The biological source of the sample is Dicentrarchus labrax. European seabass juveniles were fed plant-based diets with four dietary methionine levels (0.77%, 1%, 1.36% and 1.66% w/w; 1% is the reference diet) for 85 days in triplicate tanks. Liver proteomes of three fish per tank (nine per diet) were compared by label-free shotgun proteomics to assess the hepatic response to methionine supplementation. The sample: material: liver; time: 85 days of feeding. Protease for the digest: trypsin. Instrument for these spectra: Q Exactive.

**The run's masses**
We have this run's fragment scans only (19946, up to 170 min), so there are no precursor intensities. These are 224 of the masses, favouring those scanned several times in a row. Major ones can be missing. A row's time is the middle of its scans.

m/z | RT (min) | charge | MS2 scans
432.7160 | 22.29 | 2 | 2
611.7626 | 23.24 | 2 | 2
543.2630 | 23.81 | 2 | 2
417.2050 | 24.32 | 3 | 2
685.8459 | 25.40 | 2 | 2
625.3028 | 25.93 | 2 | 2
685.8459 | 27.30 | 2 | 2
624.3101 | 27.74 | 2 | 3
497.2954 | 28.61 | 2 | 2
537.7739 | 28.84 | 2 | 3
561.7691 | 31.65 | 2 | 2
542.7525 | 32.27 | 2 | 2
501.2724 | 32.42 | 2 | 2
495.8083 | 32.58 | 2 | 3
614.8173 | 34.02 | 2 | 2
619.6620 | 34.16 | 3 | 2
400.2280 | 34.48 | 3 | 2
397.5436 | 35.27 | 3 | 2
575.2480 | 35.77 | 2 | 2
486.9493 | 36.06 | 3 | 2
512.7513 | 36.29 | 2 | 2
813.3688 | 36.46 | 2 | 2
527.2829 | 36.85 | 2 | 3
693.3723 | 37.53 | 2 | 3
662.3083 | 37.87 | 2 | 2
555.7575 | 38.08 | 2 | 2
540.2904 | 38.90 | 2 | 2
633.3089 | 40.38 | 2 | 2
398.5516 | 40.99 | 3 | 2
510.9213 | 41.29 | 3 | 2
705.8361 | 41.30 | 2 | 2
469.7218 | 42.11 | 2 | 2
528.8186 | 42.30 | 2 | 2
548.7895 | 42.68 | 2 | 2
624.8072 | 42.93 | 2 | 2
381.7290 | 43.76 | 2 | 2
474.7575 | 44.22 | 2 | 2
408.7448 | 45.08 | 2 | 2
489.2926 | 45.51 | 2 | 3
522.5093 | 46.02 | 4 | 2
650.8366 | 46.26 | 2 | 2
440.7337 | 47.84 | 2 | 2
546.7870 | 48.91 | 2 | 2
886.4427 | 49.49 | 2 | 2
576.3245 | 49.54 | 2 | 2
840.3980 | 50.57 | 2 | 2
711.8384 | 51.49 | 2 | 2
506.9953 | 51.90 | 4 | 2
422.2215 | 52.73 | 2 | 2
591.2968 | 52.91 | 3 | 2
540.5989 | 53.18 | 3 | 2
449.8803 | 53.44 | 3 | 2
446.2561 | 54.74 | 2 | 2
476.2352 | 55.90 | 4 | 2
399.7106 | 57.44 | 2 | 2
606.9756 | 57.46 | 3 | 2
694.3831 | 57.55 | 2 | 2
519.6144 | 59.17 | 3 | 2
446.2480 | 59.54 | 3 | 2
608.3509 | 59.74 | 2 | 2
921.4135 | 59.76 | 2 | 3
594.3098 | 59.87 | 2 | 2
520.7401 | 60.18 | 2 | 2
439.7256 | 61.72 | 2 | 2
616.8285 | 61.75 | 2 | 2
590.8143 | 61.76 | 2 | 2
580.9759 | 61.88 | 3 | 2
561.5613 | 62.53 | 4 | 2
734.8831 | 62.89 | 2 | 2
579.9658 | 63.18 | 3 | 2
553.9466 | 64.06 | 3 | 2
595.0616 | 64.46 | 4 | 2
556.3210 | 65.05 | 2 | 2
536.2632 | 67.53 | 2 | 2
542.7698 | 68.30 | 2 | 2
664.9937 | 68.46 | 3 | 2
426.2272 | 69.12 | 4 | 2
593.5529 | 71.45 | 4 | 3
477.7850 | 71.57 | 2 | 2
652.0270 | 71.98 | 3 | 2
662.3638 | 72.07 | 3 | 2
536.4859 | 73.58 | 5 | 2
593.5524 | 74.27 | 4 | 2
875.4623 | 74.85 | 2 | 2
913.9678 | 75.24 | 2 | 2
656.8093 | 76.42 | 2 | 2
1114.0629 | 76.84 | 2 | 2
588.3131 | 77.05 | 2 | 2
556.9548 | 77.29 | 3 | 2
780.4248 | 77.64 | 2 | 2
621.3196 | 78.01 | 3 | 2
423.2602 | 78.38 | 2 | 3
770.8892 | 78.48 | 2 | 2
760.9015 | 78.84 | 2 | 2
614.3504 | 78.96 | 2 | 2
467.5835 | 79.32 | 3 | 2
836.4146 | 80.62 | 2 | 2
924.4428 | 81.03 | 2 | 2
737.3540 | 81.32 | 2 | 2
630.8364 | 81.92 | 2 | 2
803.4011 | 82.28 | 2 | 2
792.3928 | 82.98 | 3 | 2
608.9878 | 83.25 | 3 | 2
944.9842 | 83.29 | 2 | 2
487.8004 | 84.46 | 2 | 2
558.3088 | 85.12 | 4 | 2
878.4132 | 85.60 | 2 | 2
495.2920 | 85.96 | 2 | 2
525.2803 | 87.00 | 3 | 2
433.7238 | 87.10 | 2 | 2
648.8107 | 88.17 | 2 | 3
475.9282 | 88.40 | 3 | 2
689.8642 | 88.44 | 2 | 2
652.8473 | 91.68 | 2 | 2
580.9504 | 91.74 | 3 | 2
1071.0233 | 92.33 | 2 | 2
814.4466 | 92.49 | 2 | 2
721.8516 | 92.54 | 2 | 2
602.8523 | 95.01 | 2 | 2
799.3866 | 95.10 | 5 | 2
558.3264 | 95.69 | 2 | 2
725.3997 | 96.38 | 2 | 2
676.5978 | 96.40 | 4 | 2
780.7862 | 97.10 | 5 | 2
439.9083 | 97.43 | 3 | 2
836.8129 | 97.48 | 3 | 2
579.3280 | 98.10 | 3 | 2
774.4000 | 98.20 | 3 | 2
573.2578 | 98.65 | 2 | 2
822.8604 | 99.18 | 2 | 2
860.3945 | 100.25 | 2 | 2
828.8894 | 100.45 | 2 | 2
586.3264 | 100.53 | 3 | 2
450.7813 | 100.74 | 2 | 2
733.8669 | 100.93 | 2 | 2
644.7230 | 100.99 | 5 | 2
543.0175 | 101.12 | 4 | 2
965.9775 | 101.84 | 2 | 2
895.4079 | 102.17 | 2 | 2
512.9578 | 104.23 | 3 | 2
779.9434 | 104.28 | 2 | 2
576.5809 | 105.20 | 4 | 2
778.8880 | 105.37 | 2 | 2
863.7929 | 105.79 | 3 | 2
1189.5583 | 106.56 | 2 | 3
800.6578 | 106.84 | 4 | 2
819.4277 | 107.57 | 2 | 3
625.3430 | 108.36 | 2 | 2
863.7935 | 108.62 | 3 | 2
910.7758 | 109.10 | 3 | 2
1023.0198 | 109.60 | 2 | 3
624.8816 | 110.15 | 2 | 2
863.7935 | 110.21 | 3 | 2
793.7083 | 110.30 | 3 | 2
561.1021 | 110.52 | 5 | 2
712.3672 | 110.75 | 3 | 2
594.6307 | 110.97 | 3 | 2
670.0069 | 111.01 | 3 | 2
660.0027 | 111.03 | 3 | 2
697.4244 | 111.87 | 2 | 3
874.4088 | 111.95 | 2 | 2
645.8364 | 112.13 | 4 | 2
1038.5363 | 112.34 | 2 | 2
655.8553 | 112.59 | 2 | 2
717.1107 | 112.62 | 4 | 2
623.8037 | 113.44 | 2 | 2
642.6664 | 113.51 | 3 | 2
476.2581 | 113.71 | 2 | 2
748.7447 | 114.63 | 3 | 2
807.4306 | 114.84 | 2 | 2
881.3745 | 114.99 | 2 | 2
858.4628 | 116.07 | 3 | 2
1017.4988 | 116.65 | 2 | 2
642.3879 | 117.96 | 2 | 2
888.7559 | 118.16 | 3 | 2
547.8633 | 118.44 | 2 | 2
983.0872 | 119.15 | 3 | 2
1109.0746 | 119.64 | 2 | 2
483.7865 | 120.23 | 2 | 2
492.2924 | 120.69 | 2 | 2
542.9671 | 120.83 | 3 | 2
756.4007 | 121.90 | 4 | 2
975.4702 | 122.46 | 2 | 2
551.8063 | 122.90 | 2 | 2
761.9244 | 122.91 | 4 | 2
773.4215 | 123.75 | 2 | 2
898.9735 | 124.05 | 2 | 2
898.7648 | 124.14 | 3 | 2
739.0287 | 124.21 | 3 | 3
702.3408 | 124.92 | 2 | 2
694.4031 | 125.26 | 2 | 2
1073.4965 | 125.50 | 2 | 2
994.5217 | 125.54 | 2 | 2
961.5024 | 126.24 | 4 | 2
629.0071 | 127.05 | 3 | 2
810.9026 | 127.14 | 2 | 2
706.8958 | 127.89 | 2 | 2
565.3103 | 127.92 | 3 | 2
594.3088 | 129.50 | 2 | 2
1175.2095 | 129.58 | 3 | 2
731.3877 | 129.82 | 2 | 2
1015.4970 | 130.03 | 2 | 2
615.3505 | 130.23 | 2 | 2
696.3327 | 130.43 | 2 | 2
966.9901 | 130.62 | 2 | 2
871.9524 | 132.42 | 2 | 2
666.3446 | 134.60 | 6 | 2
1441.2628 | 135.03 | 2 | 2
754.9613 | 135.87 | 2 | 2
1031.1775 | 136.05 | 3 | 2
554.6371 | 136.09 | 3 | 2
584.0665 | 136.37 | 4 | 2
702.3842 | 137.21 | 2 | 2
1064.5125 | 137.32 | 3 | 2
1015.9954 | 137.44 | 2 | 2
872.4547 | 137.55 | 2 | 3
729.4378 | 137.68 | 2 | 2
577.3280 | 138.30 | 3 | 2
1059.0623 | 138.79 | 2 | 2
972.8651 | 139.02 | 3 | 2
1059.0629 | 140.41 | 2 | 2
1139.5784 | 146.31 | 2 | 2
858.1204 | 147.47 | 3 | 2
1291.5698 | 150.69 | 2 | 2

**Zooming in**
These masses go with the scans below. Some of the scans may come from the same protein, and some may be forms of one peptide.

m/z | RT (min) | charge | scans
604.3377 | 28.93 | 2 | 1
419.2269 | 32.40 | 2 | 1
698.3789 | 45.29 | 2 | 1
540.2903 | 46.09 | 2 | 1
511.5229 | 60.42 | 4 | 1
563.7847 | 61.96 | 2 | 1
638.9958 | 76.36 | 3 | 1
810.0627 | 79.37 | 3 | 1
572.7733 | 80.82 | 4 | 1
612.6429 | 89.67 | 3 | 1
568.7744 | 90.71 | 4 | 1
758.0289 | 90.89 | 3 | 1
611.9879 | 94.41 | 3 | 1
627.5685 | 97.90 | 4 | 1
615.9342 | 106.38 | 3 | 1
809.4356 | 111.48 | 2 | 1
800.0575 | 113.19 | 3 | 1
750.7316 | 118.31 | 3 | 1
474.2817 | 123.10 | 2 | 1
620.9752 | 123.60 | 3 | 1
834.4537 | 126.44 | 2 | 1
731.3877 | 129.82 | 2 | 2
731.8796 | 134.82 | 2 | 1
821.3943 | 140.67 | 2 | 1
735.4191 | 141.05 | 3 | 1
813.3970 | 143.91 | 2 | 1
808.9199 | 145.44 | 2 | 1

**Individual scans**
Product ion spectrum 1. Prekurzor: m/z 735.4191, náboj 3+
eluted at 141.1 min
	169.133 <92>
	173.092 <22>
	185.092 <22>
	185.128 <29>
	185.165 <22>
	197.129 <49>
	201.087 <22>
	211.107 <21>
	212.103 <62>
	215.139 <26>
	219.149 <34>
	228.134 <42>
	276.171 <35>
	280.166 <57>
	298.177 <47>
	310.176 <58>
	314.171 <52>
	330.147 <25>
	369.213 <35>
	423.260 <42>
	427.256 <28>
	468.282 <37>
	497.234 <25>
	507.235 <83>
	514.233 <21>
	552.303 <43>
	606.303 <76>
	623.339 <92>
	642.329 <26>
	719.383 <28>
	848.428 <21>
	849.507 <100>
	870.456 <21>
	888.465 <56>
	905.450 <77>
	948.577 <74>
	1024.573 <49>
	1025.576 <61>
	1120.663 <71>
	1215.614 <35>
Fragment assignments: int PV-CO (169.133) | int TA (173.092) | int PS (185.092) | int LA (185.128) | int PV (197.129) | int AE (201.087) | a2 (219.149) | b4-NH3(2+) (228.134) | int FK (276.171) | b5(2+) (280.166) | int TPV (298.177) | y2 (310.176) | int LAE (314.171) | int PMT (330.147) | int PVTA (369.213) | y3 (423.260) | int ILAE (427.256) | int PVTAV (468.282) | int PSPMT (514.233) | y4 (552.303) | y5 (623.339) | y7 (849.507) | b8-H2O (870.456) | b8 (888.465) | y8 (948.577) | y10 (1120.663)
Best match: VFKPSPMTPVTAVILAEIYK, 90%

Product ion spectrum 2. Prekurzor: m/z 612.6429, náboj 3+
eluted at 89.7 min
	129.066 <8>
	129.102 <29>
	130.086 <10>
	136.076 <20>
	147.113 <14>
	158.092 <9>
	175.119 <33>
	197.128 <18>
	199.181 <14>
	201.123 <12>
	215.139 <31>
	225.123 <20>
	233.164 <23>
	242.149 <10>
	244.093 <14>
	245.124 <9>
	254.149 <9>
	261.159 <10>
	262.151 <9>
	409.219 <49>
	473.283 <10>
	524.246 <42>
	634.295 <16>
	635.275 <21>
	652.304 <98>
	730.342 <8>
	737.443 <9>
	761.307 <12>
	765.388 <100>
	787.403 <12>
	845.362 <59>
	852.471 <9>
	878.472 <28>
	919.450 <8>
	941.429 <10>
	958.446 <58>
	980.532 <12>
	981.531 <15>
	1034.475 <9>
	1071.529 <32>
Fragment assignments: no ion series assigned
Best match: no peptide assigned

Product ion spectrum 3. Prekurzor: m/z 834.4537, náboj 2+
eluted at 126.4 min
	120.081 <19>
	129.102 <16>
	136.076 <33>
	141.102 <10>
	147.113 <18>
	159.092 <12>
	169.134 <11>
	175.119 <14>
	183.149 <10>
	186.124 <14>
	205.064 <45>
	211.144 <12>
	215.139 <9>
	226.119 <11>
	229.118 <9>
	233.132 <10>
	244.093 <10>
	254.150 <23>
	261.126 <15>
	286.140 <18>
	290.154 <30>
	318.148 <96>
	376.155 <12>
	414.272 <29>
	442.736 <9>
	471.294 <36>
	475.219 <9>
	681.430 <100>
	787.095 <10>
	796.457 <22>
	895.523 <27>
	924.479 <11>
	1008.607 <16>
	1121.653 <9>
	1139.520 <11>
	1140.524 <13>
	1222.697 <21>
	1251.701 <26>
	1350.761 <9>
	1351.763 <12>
Fragment assignments: y1-H2O (129.102) | y1 (147.113) | int PL-CO (183.149) | b2 (205.064) | int PL (211.144) | int DQ (244.093) | b3-CH4SO (254.150) | a3 (290.154) | b3 (318.148) | y4 (414.272) | y5 (471.294) | y7 (681.430) | y8 (796.457) | y9 (895.523) | y10 (1008.607) | y12 (1251.701) | y13 (1350.761) | y13 iso1 (1351.763)
Best match: M[+15.9949]GLVDQLVDPLGPGLK, 99%

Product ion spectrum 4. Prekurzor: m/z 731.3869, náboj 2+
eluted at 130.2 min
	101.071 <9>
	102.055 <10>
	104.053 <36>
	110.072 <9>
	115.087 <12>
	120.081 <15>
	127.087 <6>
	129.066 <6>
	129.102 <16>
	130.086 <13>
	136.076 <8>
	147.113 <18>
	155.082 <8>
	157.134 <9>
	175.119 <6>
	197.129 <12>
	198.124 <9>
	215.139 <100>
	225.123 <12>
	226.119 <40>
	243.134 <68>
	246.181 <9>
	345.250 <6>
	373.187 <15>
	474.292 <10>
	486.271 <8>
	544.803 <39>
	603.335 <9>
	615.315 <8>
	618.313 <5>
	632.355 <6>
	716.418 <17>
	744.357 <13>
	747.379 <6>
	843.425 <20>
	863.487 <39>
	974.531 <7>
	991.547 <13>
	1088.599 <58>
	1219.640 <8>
Fragment assignments: imm(Q) (101.071) | a1 (102.055) | imm(M) (104.053) | imm(F) (120.081) | y1-H2O (129.102) | y1-NH3 (130.086) | y1 (147.113) | int PQ-CO (198.124) | a2 (215.139) | b2-H2O (225.123) | int PQ (226.119) | b2 (243.134) | y2 (246.181) | y3 (345.250) | int PQF (373.187) | y4 (474.292) | int PQFL (486.271) | y9(2+) (544.803) | y5 (603.335) | int PQFLE (615.315) | y6 (716.418) | int PQFLEE (744.357) | y7 (863.487) | y8 (991.547) | y9 (1088.599) | y10 (1219.640)
Best match: EIMPQFLEEVVK, 99%

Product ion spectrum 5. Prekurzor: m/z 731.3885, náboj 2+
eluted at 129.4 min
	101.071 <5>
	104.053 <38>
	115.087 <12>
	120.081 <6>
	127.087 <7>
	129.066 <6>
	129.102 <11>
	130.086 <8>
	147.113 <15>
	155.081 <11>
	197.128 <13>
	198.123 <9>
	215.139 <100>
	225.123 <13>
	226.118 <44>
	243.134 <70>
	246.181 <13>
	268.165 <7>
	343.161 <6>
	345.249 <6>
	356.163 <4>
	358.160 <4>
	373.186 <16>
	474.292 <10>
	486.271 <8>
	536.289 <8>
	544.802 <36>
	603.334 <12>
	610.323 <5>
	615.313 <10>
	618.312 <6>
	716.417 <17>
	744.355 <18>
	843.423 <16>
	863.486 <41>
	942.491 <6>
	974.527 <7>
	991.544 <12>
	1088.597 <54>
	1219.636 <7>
The same precursor as scan 4. Shared peaks include scan 4's y4, y5, y6, y7, y8, y9, y9(2+) and y10.
Fragment assignments: imm(Q) (101.071) | imm(M) (104.053) | imm(F) (120.081) | y1-H2O (129.102) | y1-NH3 (130.086) | y1 (147.113) | int PQ-CO (198.123) | a2 (215.139) | b2-H2O (225.123) | int PQ (226.118) | b2 (243.134) | y2 (246.181) | y3 (345.249) | b3-H2O (356.163) | int EEV (358.160) | int PQF (373.186) | y4 (474.292) | int PQFL (486.271) | y9-NH3(2+) (536.289) | y9(2+) (544.802) | y5 (603.334) | y10(2+) (610.323) | int PQFLE (615.313) | y6 (716.417) | int PQFLEE (744.355) | y7 (863.486) | y8-NH3 (974.527) | y8 (991.544) | y9 (1088.597) | y10 (1219.636)
Best match: EIMPQFLEEVVK, 99%

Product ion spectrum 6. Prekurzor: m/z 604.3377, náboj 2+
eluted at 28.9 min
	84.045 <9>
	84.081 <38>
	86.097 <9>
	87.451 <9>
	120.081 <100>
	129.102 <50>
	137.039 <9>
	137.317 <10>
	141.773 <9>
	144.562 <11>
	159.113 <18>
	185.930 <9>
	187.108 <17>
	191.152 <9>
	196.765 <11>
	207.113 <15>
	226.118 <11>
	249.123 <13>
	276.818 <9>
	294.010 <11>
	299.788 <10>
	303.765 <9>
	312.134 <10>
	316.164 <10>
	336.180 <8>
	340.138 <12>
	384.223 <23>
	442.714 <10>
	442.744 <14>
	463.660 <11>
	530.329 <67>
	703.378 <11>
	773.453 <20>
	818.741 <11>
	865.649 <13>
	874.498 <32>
Fragment assignments: imm(K-NH3) (84.081) | imm(F) (120.081) | y1-H2O (129.102) | a2 (159.113) | b2 (187.108) | int FT (249.123) | b3-H2O (316.164) | int PTGK (384.223) | y5 (530.329) | y8 (773.453) | y9 (874.498)
Best match: VSFTGSVPTGKK, 90%

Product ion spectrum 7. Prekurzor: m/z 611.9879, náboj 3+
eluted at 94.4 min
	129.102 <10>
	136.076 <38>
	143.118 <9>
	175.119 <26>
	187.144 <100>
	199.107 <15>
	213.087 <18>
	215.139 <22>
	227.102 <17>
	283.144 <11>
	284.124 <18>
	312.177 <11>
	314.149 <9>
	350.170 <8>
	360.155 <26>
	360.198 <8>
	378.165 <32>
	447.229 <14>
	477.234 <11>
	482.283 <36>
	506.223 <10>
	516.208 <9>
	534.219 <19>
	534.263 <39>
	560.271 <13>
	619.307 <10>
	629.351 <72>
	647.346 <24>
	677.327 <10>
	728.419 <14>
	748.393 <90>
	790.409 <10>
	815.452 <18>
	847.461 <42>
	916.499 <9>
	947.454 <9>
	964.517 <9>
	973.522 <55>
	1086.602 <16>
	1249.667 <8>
Fragment assignments: imm(Y) (136.076) | y1 (175.119) | a2 (187.144) | int PE-CO (199.107) | b2 (215.139) | int PE (227.102) | int PEG (284.124) | y2 (312.177) | y4 (482.283) | int PEGSY (534.219) | y5 (629.351) | y6 (728.419) | y7 (815.452) | y8 (916.499) | y9 (973.522) | y10 (1086.602) | y11 (1249.667)
Best match: TLPEGSYIGTSVFGIHR, 99%

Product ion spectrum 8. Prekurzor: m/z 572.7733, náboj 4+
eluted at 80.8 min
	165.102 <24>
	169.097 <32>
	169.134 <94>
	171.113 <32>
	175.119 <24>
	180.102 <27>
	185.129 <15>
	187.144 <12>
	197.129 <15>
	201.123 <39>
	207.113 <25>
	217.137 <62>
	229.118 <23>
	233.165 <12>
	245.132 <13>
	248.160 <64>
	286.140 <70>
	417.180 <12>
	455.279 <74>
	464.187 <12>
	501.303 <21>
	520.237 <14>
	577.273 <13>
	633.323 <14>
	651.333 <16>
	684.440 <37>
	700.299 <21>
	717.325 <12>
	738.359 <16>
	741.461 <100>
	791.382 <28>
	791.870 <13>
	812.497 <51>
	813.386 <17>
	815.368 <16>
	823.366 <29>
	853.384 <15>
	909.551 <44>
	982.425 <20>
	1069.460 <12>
Fragment assignments: a2 (217.137) | b2 (245.132) | y2 (248.160) | y13(2+) (717.325) | y15(2+) (823.366) | y9 (1069.460)
Best match: IMGLDLPDGGHLTHGYM[+15.9949]TDTK, 90%

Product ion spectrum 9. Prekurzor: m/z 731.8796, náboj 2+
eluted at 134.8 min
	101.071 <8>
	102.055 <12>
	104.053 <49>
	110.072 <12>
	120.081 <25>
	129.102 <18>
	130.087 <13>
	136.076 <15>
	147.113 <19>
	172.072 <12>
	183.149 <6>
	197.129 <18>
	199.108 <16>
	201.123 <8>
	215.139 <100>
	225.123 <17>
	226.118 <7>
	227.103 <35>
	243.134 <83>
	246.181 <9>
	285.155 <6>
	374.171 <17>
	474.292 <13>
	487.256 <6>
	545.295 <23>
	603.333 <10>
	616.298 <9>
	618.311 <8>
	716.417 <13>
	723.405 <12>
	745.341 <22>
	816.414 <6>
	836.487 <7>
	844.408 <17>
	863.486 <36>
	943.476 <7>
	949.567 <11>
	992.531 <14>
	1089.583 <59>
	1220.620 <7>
Relative to scan 5, this peptide measures about 0.98 Da heavier. Shared peaks include that scan's b2, y1, y2, y4, y5, y6 and y7. Moved by the same mass, divided by the ion's charge: scan 5's y8 to 992.531, y9 to 1089.583, y9(2+) to 545.295, y10 to 1220.620.
Fragment assignments: a1 (102.055) | imm(M) (104.053) | imm(F) (120.081) | y1-H2O (129.102) | y1-NH3 (130.087) | y1 (147.113) | int PQ[+0.9840]-CO (199.108) | a2 (215.139) | b2-H2O (225.123) | int PQ[+0.9840] (227.103) | b2 (243.134) | y2 (246.181) | b3 (374.171) | y4 (474.292) | int PQ[+0.9840]FL (487.256) | y9(2+) (545.295) | y5 (603.333) | int PQ[+0.9840]FLE (616.298) | y6 (716.417) | int PQ[+0.9840]FLEE (745.341) | y7 (863.486) | y8 (992.531) | y9 (1089.583) | y10 (1220.620)
Best match: EIMPQ[+0.9840]FLEEVVK, 99%

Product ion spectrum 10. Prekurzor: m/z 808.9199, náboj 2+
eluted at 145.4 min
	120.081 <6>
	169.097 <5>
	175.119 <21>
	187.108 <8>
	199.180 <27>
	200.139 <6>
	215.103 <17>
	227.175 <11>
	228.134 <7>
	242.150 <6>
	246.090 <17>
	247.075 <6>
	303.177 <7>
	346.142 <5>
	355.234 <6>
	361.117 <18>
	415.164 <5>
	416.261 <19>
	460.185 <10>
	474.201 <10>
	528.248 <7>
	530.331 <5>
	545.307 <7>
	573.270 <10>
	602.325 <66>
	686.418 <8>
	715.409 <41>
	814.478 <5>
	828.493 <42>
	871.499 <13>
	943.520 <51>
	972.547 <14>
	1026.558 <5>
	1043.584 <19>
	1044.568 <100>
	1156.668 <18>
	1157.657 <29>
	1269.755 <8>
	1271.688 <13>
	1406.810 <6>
Fragment assignments: y1 (175.119) | a2 (187.108) | int LL-CO (199.180) | int NL-CO (200.139) | b2 (215.103) | int LL (227.175) | int NL (228.134) | int LQ (242.150) | int MN (246.090) | int DM (247.075) | y2 (303.177) | b3 (346.142) | int DMN (361.117) | y3 (416.261) | b4 (460.185) | int DMNL (474.201) | y4 (545.307) | b5 (573.270) | y5 (602.325) | y6 (715.409) | y7 (828.493) | y8 (943.520) | y9-H2O (1026.558) | y9 (1044.568) | y10 (1157.657) | y11 (1271.688)
Best match: VDMNLTDLLGELQR, 99%

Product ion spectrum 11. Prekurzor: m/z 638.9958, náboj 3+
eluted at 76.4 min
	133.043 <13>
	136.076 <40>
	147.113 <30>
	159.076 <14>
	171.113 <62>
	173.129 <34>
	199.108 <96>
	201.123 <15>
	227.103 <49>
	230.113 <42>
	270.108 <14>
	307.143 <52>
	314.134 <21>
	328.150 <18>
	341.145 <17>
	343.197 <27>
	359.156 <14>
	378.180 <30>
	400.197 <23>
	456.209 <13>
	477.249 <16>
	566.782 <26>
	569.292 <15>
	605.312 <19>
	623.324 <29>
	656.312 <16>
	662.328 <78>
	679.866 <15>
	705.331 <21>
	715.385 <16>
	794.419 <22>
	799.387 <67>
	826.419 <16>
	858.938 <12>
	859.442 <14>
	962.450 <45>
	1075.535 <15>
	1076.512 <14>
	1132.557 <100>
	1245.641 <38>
Fragment assignments: imm(C(cam)) (133.043) | imm(Y) (136.076) | y1 (147.113) | int SA (159.076) | a2 (171.113) | b2 (199.108) | int PE (227.103) | int SAA (230.113) | y2 (307.143) | int PES (314.134) | b3 (328.150) | int SAAL (343.197) | int ESAA (359.156) | y3 (378.180) | y7(2+) (400.197) | int PESAA (456.209) | y4 (477.249) | y10(2+) (566.782) | int PESAAL (569.292) | y5 (605.312) | y11(2+) (623.324) | y6 (662.328) | y12(2+) (679.866) | y13(2+) (715.385) | y15(2+) (794.419) | y7 (799.387) | y16(2+) (858.938) | y16(2+) iso1 (859.442) | y8 (962.450) | y9 (1075.535) | y10 (1132.557) | y11 (1245.641)
Best match: TPESAALIGLYHGQVAC[+57.0215]K, 99%

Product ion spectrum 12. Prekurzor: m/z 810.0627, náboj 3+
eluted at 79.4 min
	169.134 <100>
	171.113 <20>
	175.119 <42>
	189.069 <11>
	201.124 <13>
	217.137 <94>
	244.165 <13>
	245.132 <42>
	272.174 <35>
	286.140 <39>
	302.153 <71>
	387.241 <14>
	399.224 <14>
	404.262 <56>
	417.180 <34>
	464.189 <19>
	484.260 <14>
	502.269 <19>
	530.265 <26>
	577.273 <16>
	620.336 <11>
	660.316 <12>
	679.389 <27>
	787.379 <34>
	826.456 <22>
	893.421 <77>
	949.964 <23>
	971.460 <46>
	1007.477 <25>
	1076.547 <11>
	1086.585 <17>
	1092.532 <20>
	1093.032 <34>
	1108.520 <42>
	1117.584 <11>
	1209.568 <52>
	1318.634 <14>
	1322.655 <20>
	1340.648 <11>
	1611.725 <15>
Relative to scan 8, the neutral mass is about 140.10 Da heavier. The peaks in common include that scan's b2. Moved by the same mass, divided by the ion's charge: that scan's y9 to 1209.568 (y10 here), y13(2+) to 787.379 (y14(2+) here), y15(2+) to 893.421 (y16(2+) here).
Fragment assignments: int GL (171.113) | y1 (175.119) | int MG (189.069) | a2 (217.137) | b2 (245.132) | int GLD (286.140) | b3 (302.153) | int GLDL (399.224) | y3 (404.262) | int MGLD (417.180) | int PDGGH (464.189) | a5 (502.269) | b5 (530.265) | int PDGGHL (577.273) | y5 (620.336) | y14(2+) (787.379) | y16(2+) (893.421) | y17(2+) (949.964) | y8 (971.460) | y18(2+) (1007.477) | y20(2+) (1092.532) | y20(2+) iso1 (1093.032) | y9 (1108.520) | y10 (1209.568) | y11 (1322.655)
Best match: IMGLDLPDGGHLTHGYMTDTKR, 99%

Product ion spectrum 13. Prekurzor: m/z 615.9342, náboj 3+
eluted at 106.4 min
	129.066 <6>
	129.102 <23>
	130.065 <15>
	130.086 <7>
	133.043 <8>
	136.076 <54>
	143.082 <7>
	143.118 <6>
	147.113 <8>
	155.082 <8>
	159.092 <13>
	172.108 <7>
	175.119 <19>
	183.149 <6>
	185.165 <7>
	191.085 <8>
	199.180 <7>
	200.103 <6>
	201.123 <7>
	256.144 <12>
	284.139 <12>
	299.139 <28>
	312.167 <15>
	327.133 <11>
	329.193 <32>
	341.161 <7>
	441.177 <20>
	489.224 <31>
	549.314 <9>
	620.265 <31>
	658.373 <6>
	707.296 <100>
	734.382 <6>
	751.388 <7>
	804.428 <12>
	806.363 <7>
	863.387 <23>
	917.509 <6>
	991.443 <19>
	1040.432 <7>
Fragment assignments: no ion series assigned
Best match: none found

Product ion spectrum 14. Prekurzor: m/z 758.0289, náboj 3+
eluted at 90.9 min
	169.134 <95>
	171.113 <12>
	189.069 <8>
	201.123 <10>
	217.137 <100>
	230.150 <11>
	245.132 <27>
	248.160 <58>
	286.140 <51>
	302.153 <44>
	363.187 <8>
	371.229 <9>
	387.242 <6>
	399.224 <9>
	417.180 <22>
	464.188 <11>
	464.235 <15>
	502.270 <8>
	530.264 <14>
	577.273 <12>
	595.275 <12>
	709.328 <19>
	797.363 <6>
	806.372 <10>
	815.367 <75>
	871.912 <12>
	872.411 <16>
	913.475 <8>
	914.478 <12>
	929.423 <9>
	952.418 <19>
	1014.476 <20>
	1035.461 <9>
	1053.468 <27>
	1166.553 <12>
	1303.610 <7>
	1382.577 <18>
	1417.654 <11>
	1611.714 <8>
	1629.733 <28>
Compared with scan 8, this peptide measures about 16.00 Da lighter. Recurring here: that scan's b2 and y2. Moved by the same mass, divided by the ion's charge: that scan's y9 to 1053.468, y13(2+) to 709.328.
Fragment assignments: int GL (171.113) | int MG (189.069) | a2 (217.137) | y2-H2O (230.150) | b2 (245.132) | y2 (248.160) | int GLD (286.140) | b3 (302.153) | y3 (363.187) | int GLDL (399.224) | int MGLD (417.180) | int PDGGH (464.188) | y4 (464.235) | a5 (502.270) | b5 (530.264) | int PDGGHL (577.273) | y5 (595.275) | y13(2+) (709.328) | y15-H2O(2+) (806.372) | y7 (815.367) | y16(2+) (871.912) | y16(2+) iso1 (872.411) | y17(2+) (929.423) | y8 (952.418) | y19(2+) (1014.476) | y9-H2O (1035.461) | y9 (1053.468) | y10 (1166.553) | y11 (1303.610) | y13 (1417.654) | y15-H2O (1611.714) | y15 (1629.733)
Best match: IMGLDLPDGGHLTHGYMTDTK, 99%

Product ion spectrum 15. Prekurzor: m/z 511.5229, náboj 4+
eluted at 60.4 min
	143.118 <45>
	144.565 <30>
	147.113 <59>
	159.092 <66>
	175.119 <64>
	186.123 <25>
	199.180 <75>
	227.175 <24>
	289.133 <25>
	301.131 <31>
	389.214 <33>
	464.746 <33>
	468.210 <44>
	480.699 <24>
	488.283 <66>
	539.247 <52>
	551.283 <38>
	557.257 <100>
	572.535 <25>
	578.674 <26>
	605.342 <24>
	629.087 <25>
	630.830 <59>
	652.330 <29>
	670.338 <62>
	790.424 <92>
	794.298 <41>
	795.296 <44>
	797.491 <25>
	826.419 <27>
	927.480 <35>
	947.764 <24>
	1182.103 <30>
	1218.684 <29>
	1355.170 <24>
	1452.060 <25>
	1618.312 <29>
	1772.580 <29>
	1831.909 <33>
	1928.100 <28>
Against scan 11, this peptide measures about 128.10 Da heavier. The peaks in common include scan 11's y1. Shifted by that mass, divided by the ion's charge: scan 11's y4 to 605.342 (y5 here), y6 to 790.424 (y7 here), y7 to 927.480 (y8 here), y10(2+) to 630.830 (y11(2+) here).
Fragment assignments: y1 (147.113) | b5-H2O (468.210) | b6-H2O (539.247) | b6 (557.257) | y5 (605.342) | y11(2+) (630.830) | b7-H2O (652.330) | b7 (670.338) | y7 (790.424) | y8 (927.480)
Best match: TPESAALIGLYHGQVAC[+57.0215]KK, 90%

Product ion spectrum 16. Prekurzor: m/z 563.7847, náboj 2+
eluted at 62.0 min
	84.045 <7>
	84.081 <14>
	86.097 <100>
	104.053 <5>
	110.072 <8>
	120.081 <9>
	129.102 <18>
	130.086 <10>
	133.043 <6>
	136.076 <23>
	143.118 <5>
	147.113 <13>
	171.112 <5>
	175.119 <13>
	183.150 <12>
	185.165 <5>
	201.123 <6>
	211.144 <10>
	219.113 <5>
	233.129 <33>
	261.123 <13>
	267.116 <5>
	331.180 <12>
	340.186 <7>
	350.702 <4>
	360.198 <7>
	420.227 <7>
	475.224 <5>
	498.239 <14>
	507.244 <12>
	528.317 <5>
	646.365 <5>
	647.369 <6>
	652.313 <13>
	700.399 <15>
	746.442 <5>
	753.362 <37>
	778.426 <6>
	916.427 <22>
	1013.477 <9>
Fragment assignments: imm(K-NH3) (84.081) | imm(L/I) (86.097) | imm(M) (104.053) | y1-H2O (129.102) | y1-NH3 (130.086) | imm(C(cam)) (133.043) | imm(Y) (136.076) | y1 (147.113) | a2 (183.150) | b2 (211.144) | int PY-CO (233.129) | int PY (261.123) | y3 (420.227) | y8-H2O(2+) (498.239) | y8(2+) (507.244) | y5 (652.313) | y6 (753.362) | y7 (916.427) | y8 (1013.477)
Best match: IPYTTMC[+57.0215]IK, 99%

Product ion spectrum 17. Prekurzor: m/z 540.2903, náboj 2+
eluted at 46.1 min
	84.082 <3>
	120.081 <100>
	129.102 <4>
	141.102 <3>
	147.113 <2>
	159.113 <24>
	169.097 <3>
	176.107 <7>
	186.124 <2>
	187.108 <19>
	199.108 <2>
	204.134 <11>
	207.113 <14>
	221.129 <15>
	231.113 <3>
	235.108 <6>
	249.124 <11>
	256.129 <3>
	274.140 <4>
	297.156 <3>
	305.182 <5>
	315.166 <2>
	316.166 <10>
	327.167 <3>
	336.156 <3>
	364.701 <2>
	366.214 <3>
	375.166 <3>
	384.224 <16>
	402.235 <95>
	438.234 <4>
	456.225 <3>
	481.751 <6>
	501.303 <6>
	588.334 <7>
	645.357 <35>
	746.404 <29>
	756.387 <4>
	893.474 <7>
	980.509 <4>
Compared with scan 6, the neutral mass is about 128.09 Da lighter. Shared peaks include that scan's b2. Shifted by that mass: that scan's y5 to 402.235 (y4 here), y8 to 645.357 (y7 here), y9 to 746.404 (y8 here).
Fragment assignments: imm(K-NH3) (84.082) | imm(F) (120.081) | y1-H2O (129.102) | y1 (147.113) | a2 (159.113) | b2-H2O (169.097) | y2-H2O (186.124) | b2 (187.108) | int PT (199.108) | y2 (204.134) | int SF-CO (207.113) | int FT-CO (221.129) | int FT-H2O (231.113) | int SF (235.108) | int FT (249.124) | int PTG (256.129) | y3 (305.182) | b3-H2O (316.166) | int SFT (336.156) | y8-H2O(2+) (364.701) | y4-H2O (384.224) | y4 (402.235) | y9-H2O(2+) (438.234) | y10-H2O(2+) (481.751) | y5 (501.303) | y6 (588.334) | y7 (645.357) | y8 (746.404) | y9 (893.474) | y10 (980.509)
Best match: VSFTGSVPTGK, 99%

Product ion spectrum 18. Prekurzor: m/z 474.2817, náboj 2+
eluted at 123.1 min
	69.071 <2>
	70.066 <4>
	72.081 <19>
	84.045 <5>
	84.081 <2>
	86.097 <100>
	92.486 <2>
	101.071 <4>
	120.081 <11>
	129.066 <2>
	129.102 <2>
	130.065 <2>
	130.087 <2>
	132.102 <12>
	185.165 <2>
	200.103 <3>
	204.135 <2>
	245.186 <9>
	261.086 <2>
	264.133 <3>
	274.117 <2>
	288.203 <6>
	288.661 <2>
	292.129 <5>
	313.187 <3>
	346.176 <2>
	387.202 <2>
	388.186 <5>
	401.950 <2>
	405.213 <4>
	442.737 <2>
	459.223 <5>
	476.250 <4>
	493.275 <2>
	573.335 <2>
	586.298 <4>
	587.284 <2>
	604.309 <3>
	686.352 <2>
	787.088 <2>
Fragment assignments: imm(V) (72.081) | imm(Q-NH3) (84.045) | imm(L/I) (86.097) | a1 (101.071) | y1 (132.102) | int AQ (200.103) | y2 (245.186) | a2 (264.133) | b2-H2O (274.117) | b2 (292.129) | int IAQ (313.187) | b3-H2O (387.202) | b3-NH3 (388.186) | b3 (405.213) | b4-NH3 (459.223) | b4 (476.250) | b5-H2O (586.298) | b5-NH3 (587.284) | b5 (604.309) | b6-NH3 (686.352)
Best match: QYIAQVLL, 99%

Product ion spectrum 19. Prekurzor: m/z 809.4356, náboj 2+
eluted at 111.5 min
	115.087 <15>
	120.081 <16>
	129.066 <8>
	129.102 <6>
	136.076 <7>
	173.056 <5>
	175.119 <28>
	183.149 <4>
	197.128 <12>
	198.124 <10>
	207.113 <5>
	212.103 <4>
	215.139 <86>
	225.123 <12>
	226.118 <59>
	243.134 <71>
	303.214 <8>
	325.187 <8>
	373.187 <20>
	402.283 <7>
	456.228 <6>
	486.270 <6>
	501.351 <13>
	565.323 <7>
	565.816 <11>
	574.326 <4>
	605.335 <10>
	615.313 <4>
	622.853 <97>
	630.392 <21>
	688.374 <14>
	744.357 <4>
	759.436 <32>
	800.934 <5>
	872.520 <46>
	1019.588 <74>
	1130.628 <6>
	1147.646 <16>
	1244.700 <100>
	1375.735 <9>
Relative to scan 5, the neutral mass is about 156.09 Da heavier. The peaks in common include scan 5's b2. Moved by the same mass: scan 5's y1 to 303.214 (y2 here), y2 to 402.283 (y3 here), y3 to 501.351 (y4 here), y4 to 630.392 (y5 here), y5 to 759.436 (y6 here).
Fragment assignments: imm(F) (120.081) | y1 (175.119) | int PQ-CO (198.124) | a2 (215.139) | b2-H2O (225.123) | int PQ (226.118) | b2 (243.134) | y2 (303.214) | int PQF (373.187) | y3 (402.283) | int PQFL (486.270) | y4 (501.351) | y9-H2O(2+) (565.323) | y9-NH3(2+) (565.816) | y9(2+) (574.326) | int PQFLE (615.313) | y10(2+) (622.853) | y5 (630.392) | y11(2+) (688.374) | int PQFLEE (744.357) | y6 (759.436) | y7 (872.520) | y8 (1019.588) | y9-NH3 (1130.628) | y9 (1147.646) | y10 (1244.700) | y11 (1375.735)
Best match: EIMPQFLEEVVKR, 99%

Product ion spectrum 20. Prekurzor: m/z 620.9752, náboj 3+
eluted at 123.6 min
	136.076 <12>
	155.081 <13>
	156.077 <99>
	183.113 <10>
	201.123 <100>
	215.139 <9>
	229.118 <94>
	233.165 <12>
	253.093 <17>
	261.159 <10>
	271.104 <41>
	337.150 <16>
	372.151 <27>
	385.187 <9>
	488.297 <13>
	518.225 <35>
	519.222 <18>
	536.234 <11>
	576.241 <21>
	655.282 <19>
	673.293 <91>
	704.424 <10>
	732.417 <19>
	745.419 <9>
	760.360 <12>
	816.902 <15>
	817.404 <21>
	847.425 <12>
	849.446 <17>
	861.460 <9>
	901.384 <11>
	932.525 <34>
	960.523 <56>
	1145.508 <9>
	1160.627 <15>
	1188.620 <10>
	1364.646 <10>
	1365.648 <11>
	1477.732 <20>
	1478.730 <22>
Fragment assignments: int PG (155.081) | y1 (156.077) | a2 (201.123) | b2 (229.118) | int LF-CO (233.165) | y2-H2O (253.093) | int LF (261.159) | y2 (271.104) | y6(2+) (337.150) | y3 (372.151) | int LFAR (488.297) | int PGFTD (518.225) | y4 (519.222) | y5 (576.241) | y6-H2O (655.282) | y6 (673.293) | y13(2+) (760.360) | y14(2+) (816.902) | y14(2+) iso1 (817.404) | y8 (901.384) | b8 (960.523) | y10 (1145.508) | a10 (1160.627) | b10 (1188.620)
Best match: VELFARPFPMPGFTDH, 99%

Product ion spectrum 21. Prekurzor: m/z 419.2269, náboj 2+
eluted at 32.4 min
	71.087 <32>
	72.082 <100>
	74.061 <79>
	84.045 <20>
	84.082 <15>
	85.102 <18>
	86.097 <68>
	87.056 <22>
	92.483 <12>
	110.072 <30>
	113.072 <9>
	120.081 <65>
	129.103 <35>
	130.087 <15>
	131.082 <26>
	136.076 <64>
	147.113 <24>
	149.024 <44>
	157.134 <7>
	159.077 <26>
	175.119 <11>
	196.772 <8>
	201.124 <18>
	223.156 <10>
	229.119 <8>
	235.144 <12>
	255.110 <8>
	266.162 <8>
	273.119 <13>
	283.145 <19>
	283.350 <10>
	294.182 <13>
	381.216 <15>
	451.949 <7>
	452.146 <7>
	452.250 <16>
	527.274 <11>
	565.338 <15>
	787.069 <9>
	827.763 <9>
Fragment assignments: a1 (74.061) | imm(K-NH3) (84.082) | imm(L/I) (86.097) | imm(N) (87.056) | imm(F) (120.081) | y1-H2O (129.103) | y1-NH3 (130.087) | a2 (131.082) | y1 (147.113) | b2 (159.077) | b3-H2O (255.110) | b3 (273.119) | y2 (294.182) | y3 (381.216) | y4 (452.250) | y5 (565.338)
Best match: TGNLASFK, 99%

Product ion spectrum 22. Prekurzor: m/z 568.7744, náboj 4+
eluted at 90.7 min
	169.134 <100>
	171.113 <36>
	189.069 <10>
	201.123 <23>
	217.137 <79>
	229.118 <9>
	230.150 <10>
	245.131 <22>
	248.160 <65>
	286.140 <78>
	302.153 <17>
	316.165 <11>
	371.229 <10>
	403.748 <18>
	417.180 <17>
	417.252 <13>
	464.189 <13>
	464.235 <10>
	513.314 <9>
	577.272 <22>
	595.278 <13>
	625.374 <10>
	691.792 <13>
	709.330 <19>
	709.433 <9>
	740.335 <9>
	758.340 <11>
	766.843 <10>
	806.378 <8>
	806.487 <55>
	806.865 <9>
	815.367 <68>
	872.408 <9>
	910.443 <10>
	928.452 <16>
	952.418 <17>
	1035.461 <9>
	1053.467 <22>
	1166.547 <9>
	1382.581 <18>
The same neutral mass as scan 14, at another charge and at about the same time. Recurring here: that scan's y2, y4, y5, y7, y8, y9, y10 and y13(2+).
Fragment assignments: int GL (171.113) | int MG (189.069) | int LD-CO (201.123) | a2 (217.137) | int LD (229.118) | y2-H2O (230.150) | b2 (245.131) | y2 (248.160) | int GLD (286.140) | b3 (302.153) | int MGLD (417.180) | int PDGGH (464.189) | y4 (464.235) | int PDGGHL (577.272) | y5 (595.278) | y13(2+) (709.330) | y6-H2O (740.335) | y6 (758.340) | y14(2+) (766.843) | y7 (815.367) | y8 (952.418) | y9-H2O (1035.461) | y9 (1053.467) | y10 (1166.547)
Best match: IMGLDLPDGGHLTHGYMTDTK, 99%

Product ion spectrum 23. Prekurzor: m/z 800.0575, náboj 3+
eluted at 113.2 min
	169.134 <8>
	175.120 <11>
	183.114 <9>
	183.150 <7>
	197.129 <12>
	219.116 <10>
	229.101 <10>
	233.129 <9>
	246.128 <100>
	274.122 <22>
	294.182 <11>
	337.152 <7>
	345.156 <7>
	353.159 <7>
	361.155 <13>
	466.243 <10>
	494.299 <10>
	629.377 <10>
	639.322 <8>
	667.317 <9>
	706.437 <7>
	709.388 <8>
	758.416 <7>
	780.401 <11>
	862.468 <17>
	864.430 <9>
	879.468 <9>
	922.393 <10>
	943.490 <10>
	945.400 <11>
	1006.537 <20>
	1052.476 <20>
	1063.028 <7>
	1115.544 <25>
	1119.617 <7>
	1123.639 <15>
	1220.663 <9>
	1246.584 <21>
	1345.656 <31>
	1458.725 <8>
Fragment assignments: a2 (246.128) | b2 (274.122) | y2 (294.182) | int TGGH (353.159) | b3 (361.155) | y4 (494.299) | y6 (709.388) | y8 (943.490) | y20(2+) (1063.028) | y10 (1115.544) | y11 (1246.584) | y12 (1345.656) | y13 (1458.725)
Best match: C[+57.0215]LSNLTGGHIVMGDSFNTSLFK, 90%

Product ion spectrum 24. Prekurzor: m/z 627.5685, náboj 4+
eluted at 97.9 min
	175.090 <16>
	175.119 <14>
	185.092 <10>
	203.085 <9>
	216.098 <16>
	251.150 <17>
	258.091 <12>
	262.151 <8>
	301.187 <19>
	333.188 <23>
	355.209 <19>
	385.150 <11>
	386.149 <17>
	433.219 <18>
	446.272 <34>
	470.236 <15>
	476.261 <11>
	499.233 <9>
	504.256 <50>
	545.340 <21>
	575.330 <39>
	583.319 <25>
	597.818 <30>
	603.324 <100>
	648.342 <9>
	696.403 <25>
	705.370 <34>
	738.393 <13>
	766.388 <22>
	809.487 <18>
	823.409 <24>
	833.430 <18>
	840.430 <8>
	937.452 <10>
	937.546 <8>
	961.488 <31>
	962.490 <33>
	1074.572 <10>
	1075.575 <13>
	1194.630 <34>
Fragment assignments: int PC[+57.0215] (258.091) | y3 (355.209) | int PC[+57.0215]Q (386.149) | b3 (433.219) | y4 (470.236) | a4 (476.261) | int PC[+57.0215]QL (499.233) | b4 (504.256) | a5 (575.330) | y5 (583.319) | y10(2+) (597.818) | b5 (603.324) | y11(2+) (648.342) | y6 (696.403) | a6 (738.393) | b6 (766.388) | y7 (809.487) | b7 (823.409) | b8 (937.452) | y8 (937.546) | y10 (1194.630)
Best match: RFEAVYGNQFTPC[+57.0215]QLLLDHAK, 99%

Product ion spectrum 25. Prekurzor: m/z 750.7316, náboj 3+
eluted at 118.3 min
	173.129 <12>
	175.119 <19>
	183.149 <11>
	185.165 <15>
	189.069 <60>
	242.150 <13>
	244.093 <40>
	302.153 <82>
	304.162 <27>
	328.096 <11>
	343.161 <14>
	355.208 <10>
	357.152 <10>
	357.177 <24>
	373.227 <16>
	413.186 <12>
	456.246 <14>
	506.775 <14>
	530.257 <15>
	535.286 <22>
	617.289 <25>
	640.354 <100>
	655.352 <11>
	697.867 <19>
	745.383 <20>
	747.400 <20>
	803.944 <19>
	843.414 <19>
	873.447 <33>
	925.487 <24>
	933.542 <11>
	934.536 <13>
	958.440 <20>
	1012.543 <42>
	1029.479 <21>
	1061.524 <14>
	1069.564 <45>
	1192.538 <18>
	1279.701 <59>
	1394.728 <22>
Fragment assignments: y1 (175.119) | b2 (189.069) | int QL (242.150) | int DQ (244.093) | b3 (302.153) | y2 (304.162) | int VDQ (343.161) | int DQL (357.177) | int LVDQ (456.246) | y9(2+) (506.775) | y4 (530.257) | y10(2+) (535.286) | y5 (617.289) | y12(2+) (640.354) | y13(2+) (697.867) | y6 (745.383) | y14(2+) (747.400) | y15(2+) (803.944) | y17(2+) (925.487) | y9 (1012.543) | y10 (1069.564) | y12 (1279.701) | y13 (1394.728)
Best match: MGLVDQLVDPLGPGLKSPEER, 99%

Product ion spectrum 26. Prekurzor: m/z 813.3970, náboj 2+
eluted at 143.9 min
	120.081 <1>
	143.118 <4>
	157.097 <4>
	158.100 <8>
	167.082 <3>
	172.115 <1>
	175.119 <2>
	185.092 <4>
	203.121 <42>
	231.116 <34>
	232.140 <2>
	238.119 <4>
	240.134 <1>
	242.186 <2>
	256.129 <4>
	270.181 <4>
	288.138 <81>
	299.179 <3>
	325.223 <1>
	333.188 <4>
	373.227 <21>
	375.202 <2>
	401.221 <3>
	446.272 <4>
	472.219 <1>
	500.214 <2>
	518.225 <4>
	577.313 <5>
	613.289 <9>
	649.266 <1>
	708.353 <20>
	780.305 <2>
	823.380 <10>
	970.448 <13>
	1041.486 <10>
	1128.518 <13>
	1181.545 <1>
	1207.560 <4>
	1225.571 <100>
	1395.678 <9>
Fragment assignments: imm(F) (120.081) | int VG (157.097) | int PS-H2O (167.082) | y1 (175.119) | int PS (185.092) | a2 (203.121) | b2 (231.116) | y2 (232.140) | int PSA-H2O (238.119) | int PSA (256.129) | int VGL (270.181) | b3 (288.138) | y3 (333.188) | a4 (373.227) | b4 (401.221) | y4 (446.272) | int PSAFD (518.225) | y5 (577.313) | y11(2+) (613.289) | int PSAFDM (649.266) | y6 (708.353) | y7 (823.380) | y8 (970.448) | y9 (1041.486) | y10 (1128.518) | y11-H2O (1207.560) | y11 (1225.571) | y13 (1395.678)
Best match: MVGLPSAFDMMLTGR, 99%

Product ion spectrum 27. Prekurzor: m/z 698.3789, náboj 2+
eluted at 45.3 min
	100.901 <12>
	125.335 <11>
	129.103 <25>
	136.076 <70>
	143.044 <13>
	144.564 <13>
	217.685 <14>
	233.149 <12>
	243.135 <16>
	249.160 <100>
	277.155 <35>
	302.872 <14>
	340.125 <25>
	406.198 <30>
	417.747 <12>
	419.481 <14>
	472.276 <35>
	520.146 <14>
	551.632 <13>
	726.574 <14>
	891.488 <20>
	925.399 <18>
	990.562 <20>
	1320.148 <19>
Fragment assignments: y1-H2O (129.103) | imm(Y) (136.076) | int LE (243.135) | a2 (249.160) | b2 (277.155) | b3 (406.198) | y4 (472.276) | y7 (891.488) | y8 (990.562)
Best match: YLEVQYKPEVK, 90%

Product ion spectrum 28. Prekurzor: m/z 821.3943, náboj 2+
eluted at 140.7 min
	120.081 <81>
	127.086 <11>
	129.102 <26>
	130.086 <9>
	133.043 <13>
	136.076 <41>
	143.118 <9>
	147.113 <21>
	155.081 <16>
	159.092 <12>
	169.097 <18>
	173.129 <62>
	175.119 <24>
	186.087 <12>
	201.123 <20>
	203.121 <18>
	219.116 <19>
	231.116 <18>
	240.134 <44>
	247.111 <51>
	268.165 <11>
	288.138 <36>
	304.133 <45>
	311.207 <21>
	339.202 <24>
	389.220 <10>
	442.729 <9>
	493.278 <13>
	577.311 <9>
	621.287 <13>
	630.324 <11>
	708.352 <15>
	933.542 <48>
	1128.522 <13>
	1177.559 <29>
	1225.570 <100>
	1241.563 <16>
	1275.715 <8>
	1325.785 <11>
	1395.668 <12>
Against scan 26, the neutral mass is about 15.99 Da heavier. Shared peaks include that scan's y1, y5, y6, y10, y11 and y13. Moved by the same mass: that scan's b2 to 247.111, b3 to 304.133.
Fragment assignments: imm(F) (120.081) | y1 (175.119) | a2 (219.116) | b3-CH4SO (240.134) | b2 (247.111) | int GLP (268.165) | b3 (304.133) | y5 (577.311) | y6 (708.352) | y10 (1128.522) | y11 (1225.570) | y13 (1395.668)
Best match: M[+15.9949]VGLPSAFDMMLTGR, 99%

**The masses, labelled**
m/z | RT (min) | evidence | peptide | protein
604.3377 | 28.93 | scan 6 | VSFTGSVPTGKK | Aldehyde dehydrogenase 9 family, member A1a, tandem duplicate 2 (A0A8P4JYZ5)
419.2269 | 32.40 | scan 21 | TGNLASFK | glycine hydroxymethyltransferase (A0A8C4H6A7)
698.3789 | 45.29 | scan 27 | YLEVQYKPEVK | Cell adhesion molecule 1 (A0A8C4E7R9)
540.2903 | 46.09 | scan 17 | VSFTGSVPTGK | Aldehyde dehydrogenase 9 family, member A1a, tandem duplicate 2 (A0A8P4JYZ5)
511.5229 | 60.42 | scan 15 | TPESAALIGLYHGQVAC[+57.0215]KK | Trifunctional enzyme subunit alpha, mitochondrial (A0A8C4H9J1)
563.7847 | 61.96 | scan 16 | IPYTTMC[+57.0215]IK | aromatase (A0A8C4F7R0)
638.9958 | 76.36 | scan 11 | TPESAALIGLYHGQVAC[+57.0215]K | Trifunctional enzyme subunit alpha, mitochondrial (A0A8C4H9J1)
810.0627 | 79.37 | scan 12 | IMGLDLPDGGHLTHGYMTDTKR | glycine hydroxymethyltransferase (A0A8C4H6A7)
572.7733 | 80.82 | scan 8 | IMGLDLPDGGHLTHGYM[+15.9949]TDTK | glycine hydroxymethyltransferase (A0A8C4H6A7)
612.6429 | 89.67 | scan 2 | no label | -
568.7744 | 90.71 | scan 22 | IMGLDLPDGGHLTHGYMTDTK | glycine hydroxymethyltransferase (A0A8C4H6A7)
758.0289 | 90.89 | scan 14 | IMGLDLPDGGHLTHGYMTDTK | glycine hydroxymethyltransferase (A0A8C4H6A7)
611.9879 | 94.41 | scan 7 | TLPEGSYIGTSVFGIHR | aromatase (A0A8C4F7R0)
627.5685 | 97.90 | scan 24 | RFEAVYGNQFTPC[+57.0215]QLLLDHAK | Trifunctional enzyme subunit alpha, mitochondrial (A0A8C4H9J1)
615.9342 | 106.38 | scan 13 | no label | -
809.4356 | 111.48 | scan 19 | EIMPQFLEEVVKR | Aldehyde dehydrogenase 9 family, member A1a, tandem duplicate 2 (A0A8P4JYZ5)
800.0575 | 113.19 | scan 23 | C[+57.0215]LSNLTGGHIVMGDSFNTSLFK | sec23b
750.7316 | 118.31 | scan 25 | MGLVDQLVDPLGPGLKSPEER | Trifunctional enzyme subunit alpha, mitochondrial (A0A8C4H9J1)
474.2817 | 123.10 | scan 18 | QYIAQVLL | glycine hydroxymethyltransferase (A0A8C4H6A7)
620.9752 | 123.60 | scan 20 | VELFARPFPMPGFTDH | glycine hydroxymethyltransferase (A0A8C4H6A7)
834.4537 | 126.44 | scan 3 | M[+15.9949]GLVDQLVDPLGPGLK | Trifunctional enzyme subunit alpha, mitochondrial (A0A8C4H9J1)
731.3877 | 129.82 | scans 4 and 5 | EIMPQFLEEVVK | Aldehyde dehydrogenase 9 family, member A1a, tandem duplicate 2 (A0A8P4JYZ5)
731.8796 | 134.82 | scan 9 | EIMPQ[+0.9840]FLEEVVK | Aldehyde dehydrogenase 9 family, member A1a, tandem duplicate 2 (A0A8P4JYZ5)
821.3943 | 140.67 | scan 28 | M[+15.9949]VGLPSAFDMMLTGR | Trifunctional enzyme subunit alpha, mitochondrial (A0A8C4H9J1)
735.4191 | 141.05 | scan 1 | VFKPSPMTPVTAVILAEIYK | Aldehyde dehydrogenase 9 family, member A1a, tandem duplicate 2 (A0A8P4JYZ5)
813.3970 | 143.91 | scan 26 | MVGLPSAFDMMLTGR | Trifunctional enzyme subunit alpha, mitochondrial (A0A8C4H9J1)
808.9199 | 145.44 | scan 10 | VDMNLTDLLGELQR | sec23b

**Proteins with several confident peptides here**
- Scans 1, 4, 5, 6, 9, 17 and 19: 5 peptides of Aldehyde dehydrogenase 9 family, member A1a, tandem duplicate 2 (LOC127350611, A0A8P4JYZ5). These scans cover residues 230-249, 280-291 and 351-363 of its 546 residues.
- Scans 3, 11, 15, 24, 25, 26 and 28: 6 peptides of Trifunctional enzyme subunit alpha, mitochondrial (A0A8C4H9J1). These scans cover residues 172-186, 196-216, 314-332 and 716-736 of its 744 residues.
- Scans 7 and 16: 2 peptides of aromatase (A0A8C4F7R0). These scans cover residues 337-345 and 372-388 of its 483 residues.
- Scans 8, 12, 14, 18, 20, 21 and 22: 5 peptides of glycine hydroxymethyltransferase (LOC127377667, A0A8C4H6A7). These scans cover residues 160-181, 347-354, 460-467 and 487-502 of its 502 residues.
- Scans 10 and 23: 2 peptides of Protein transport protein SEC23 (sec23b, A0A8C4IDX6). These scans cover residues 237-250 and 363-384 of its 766 residues.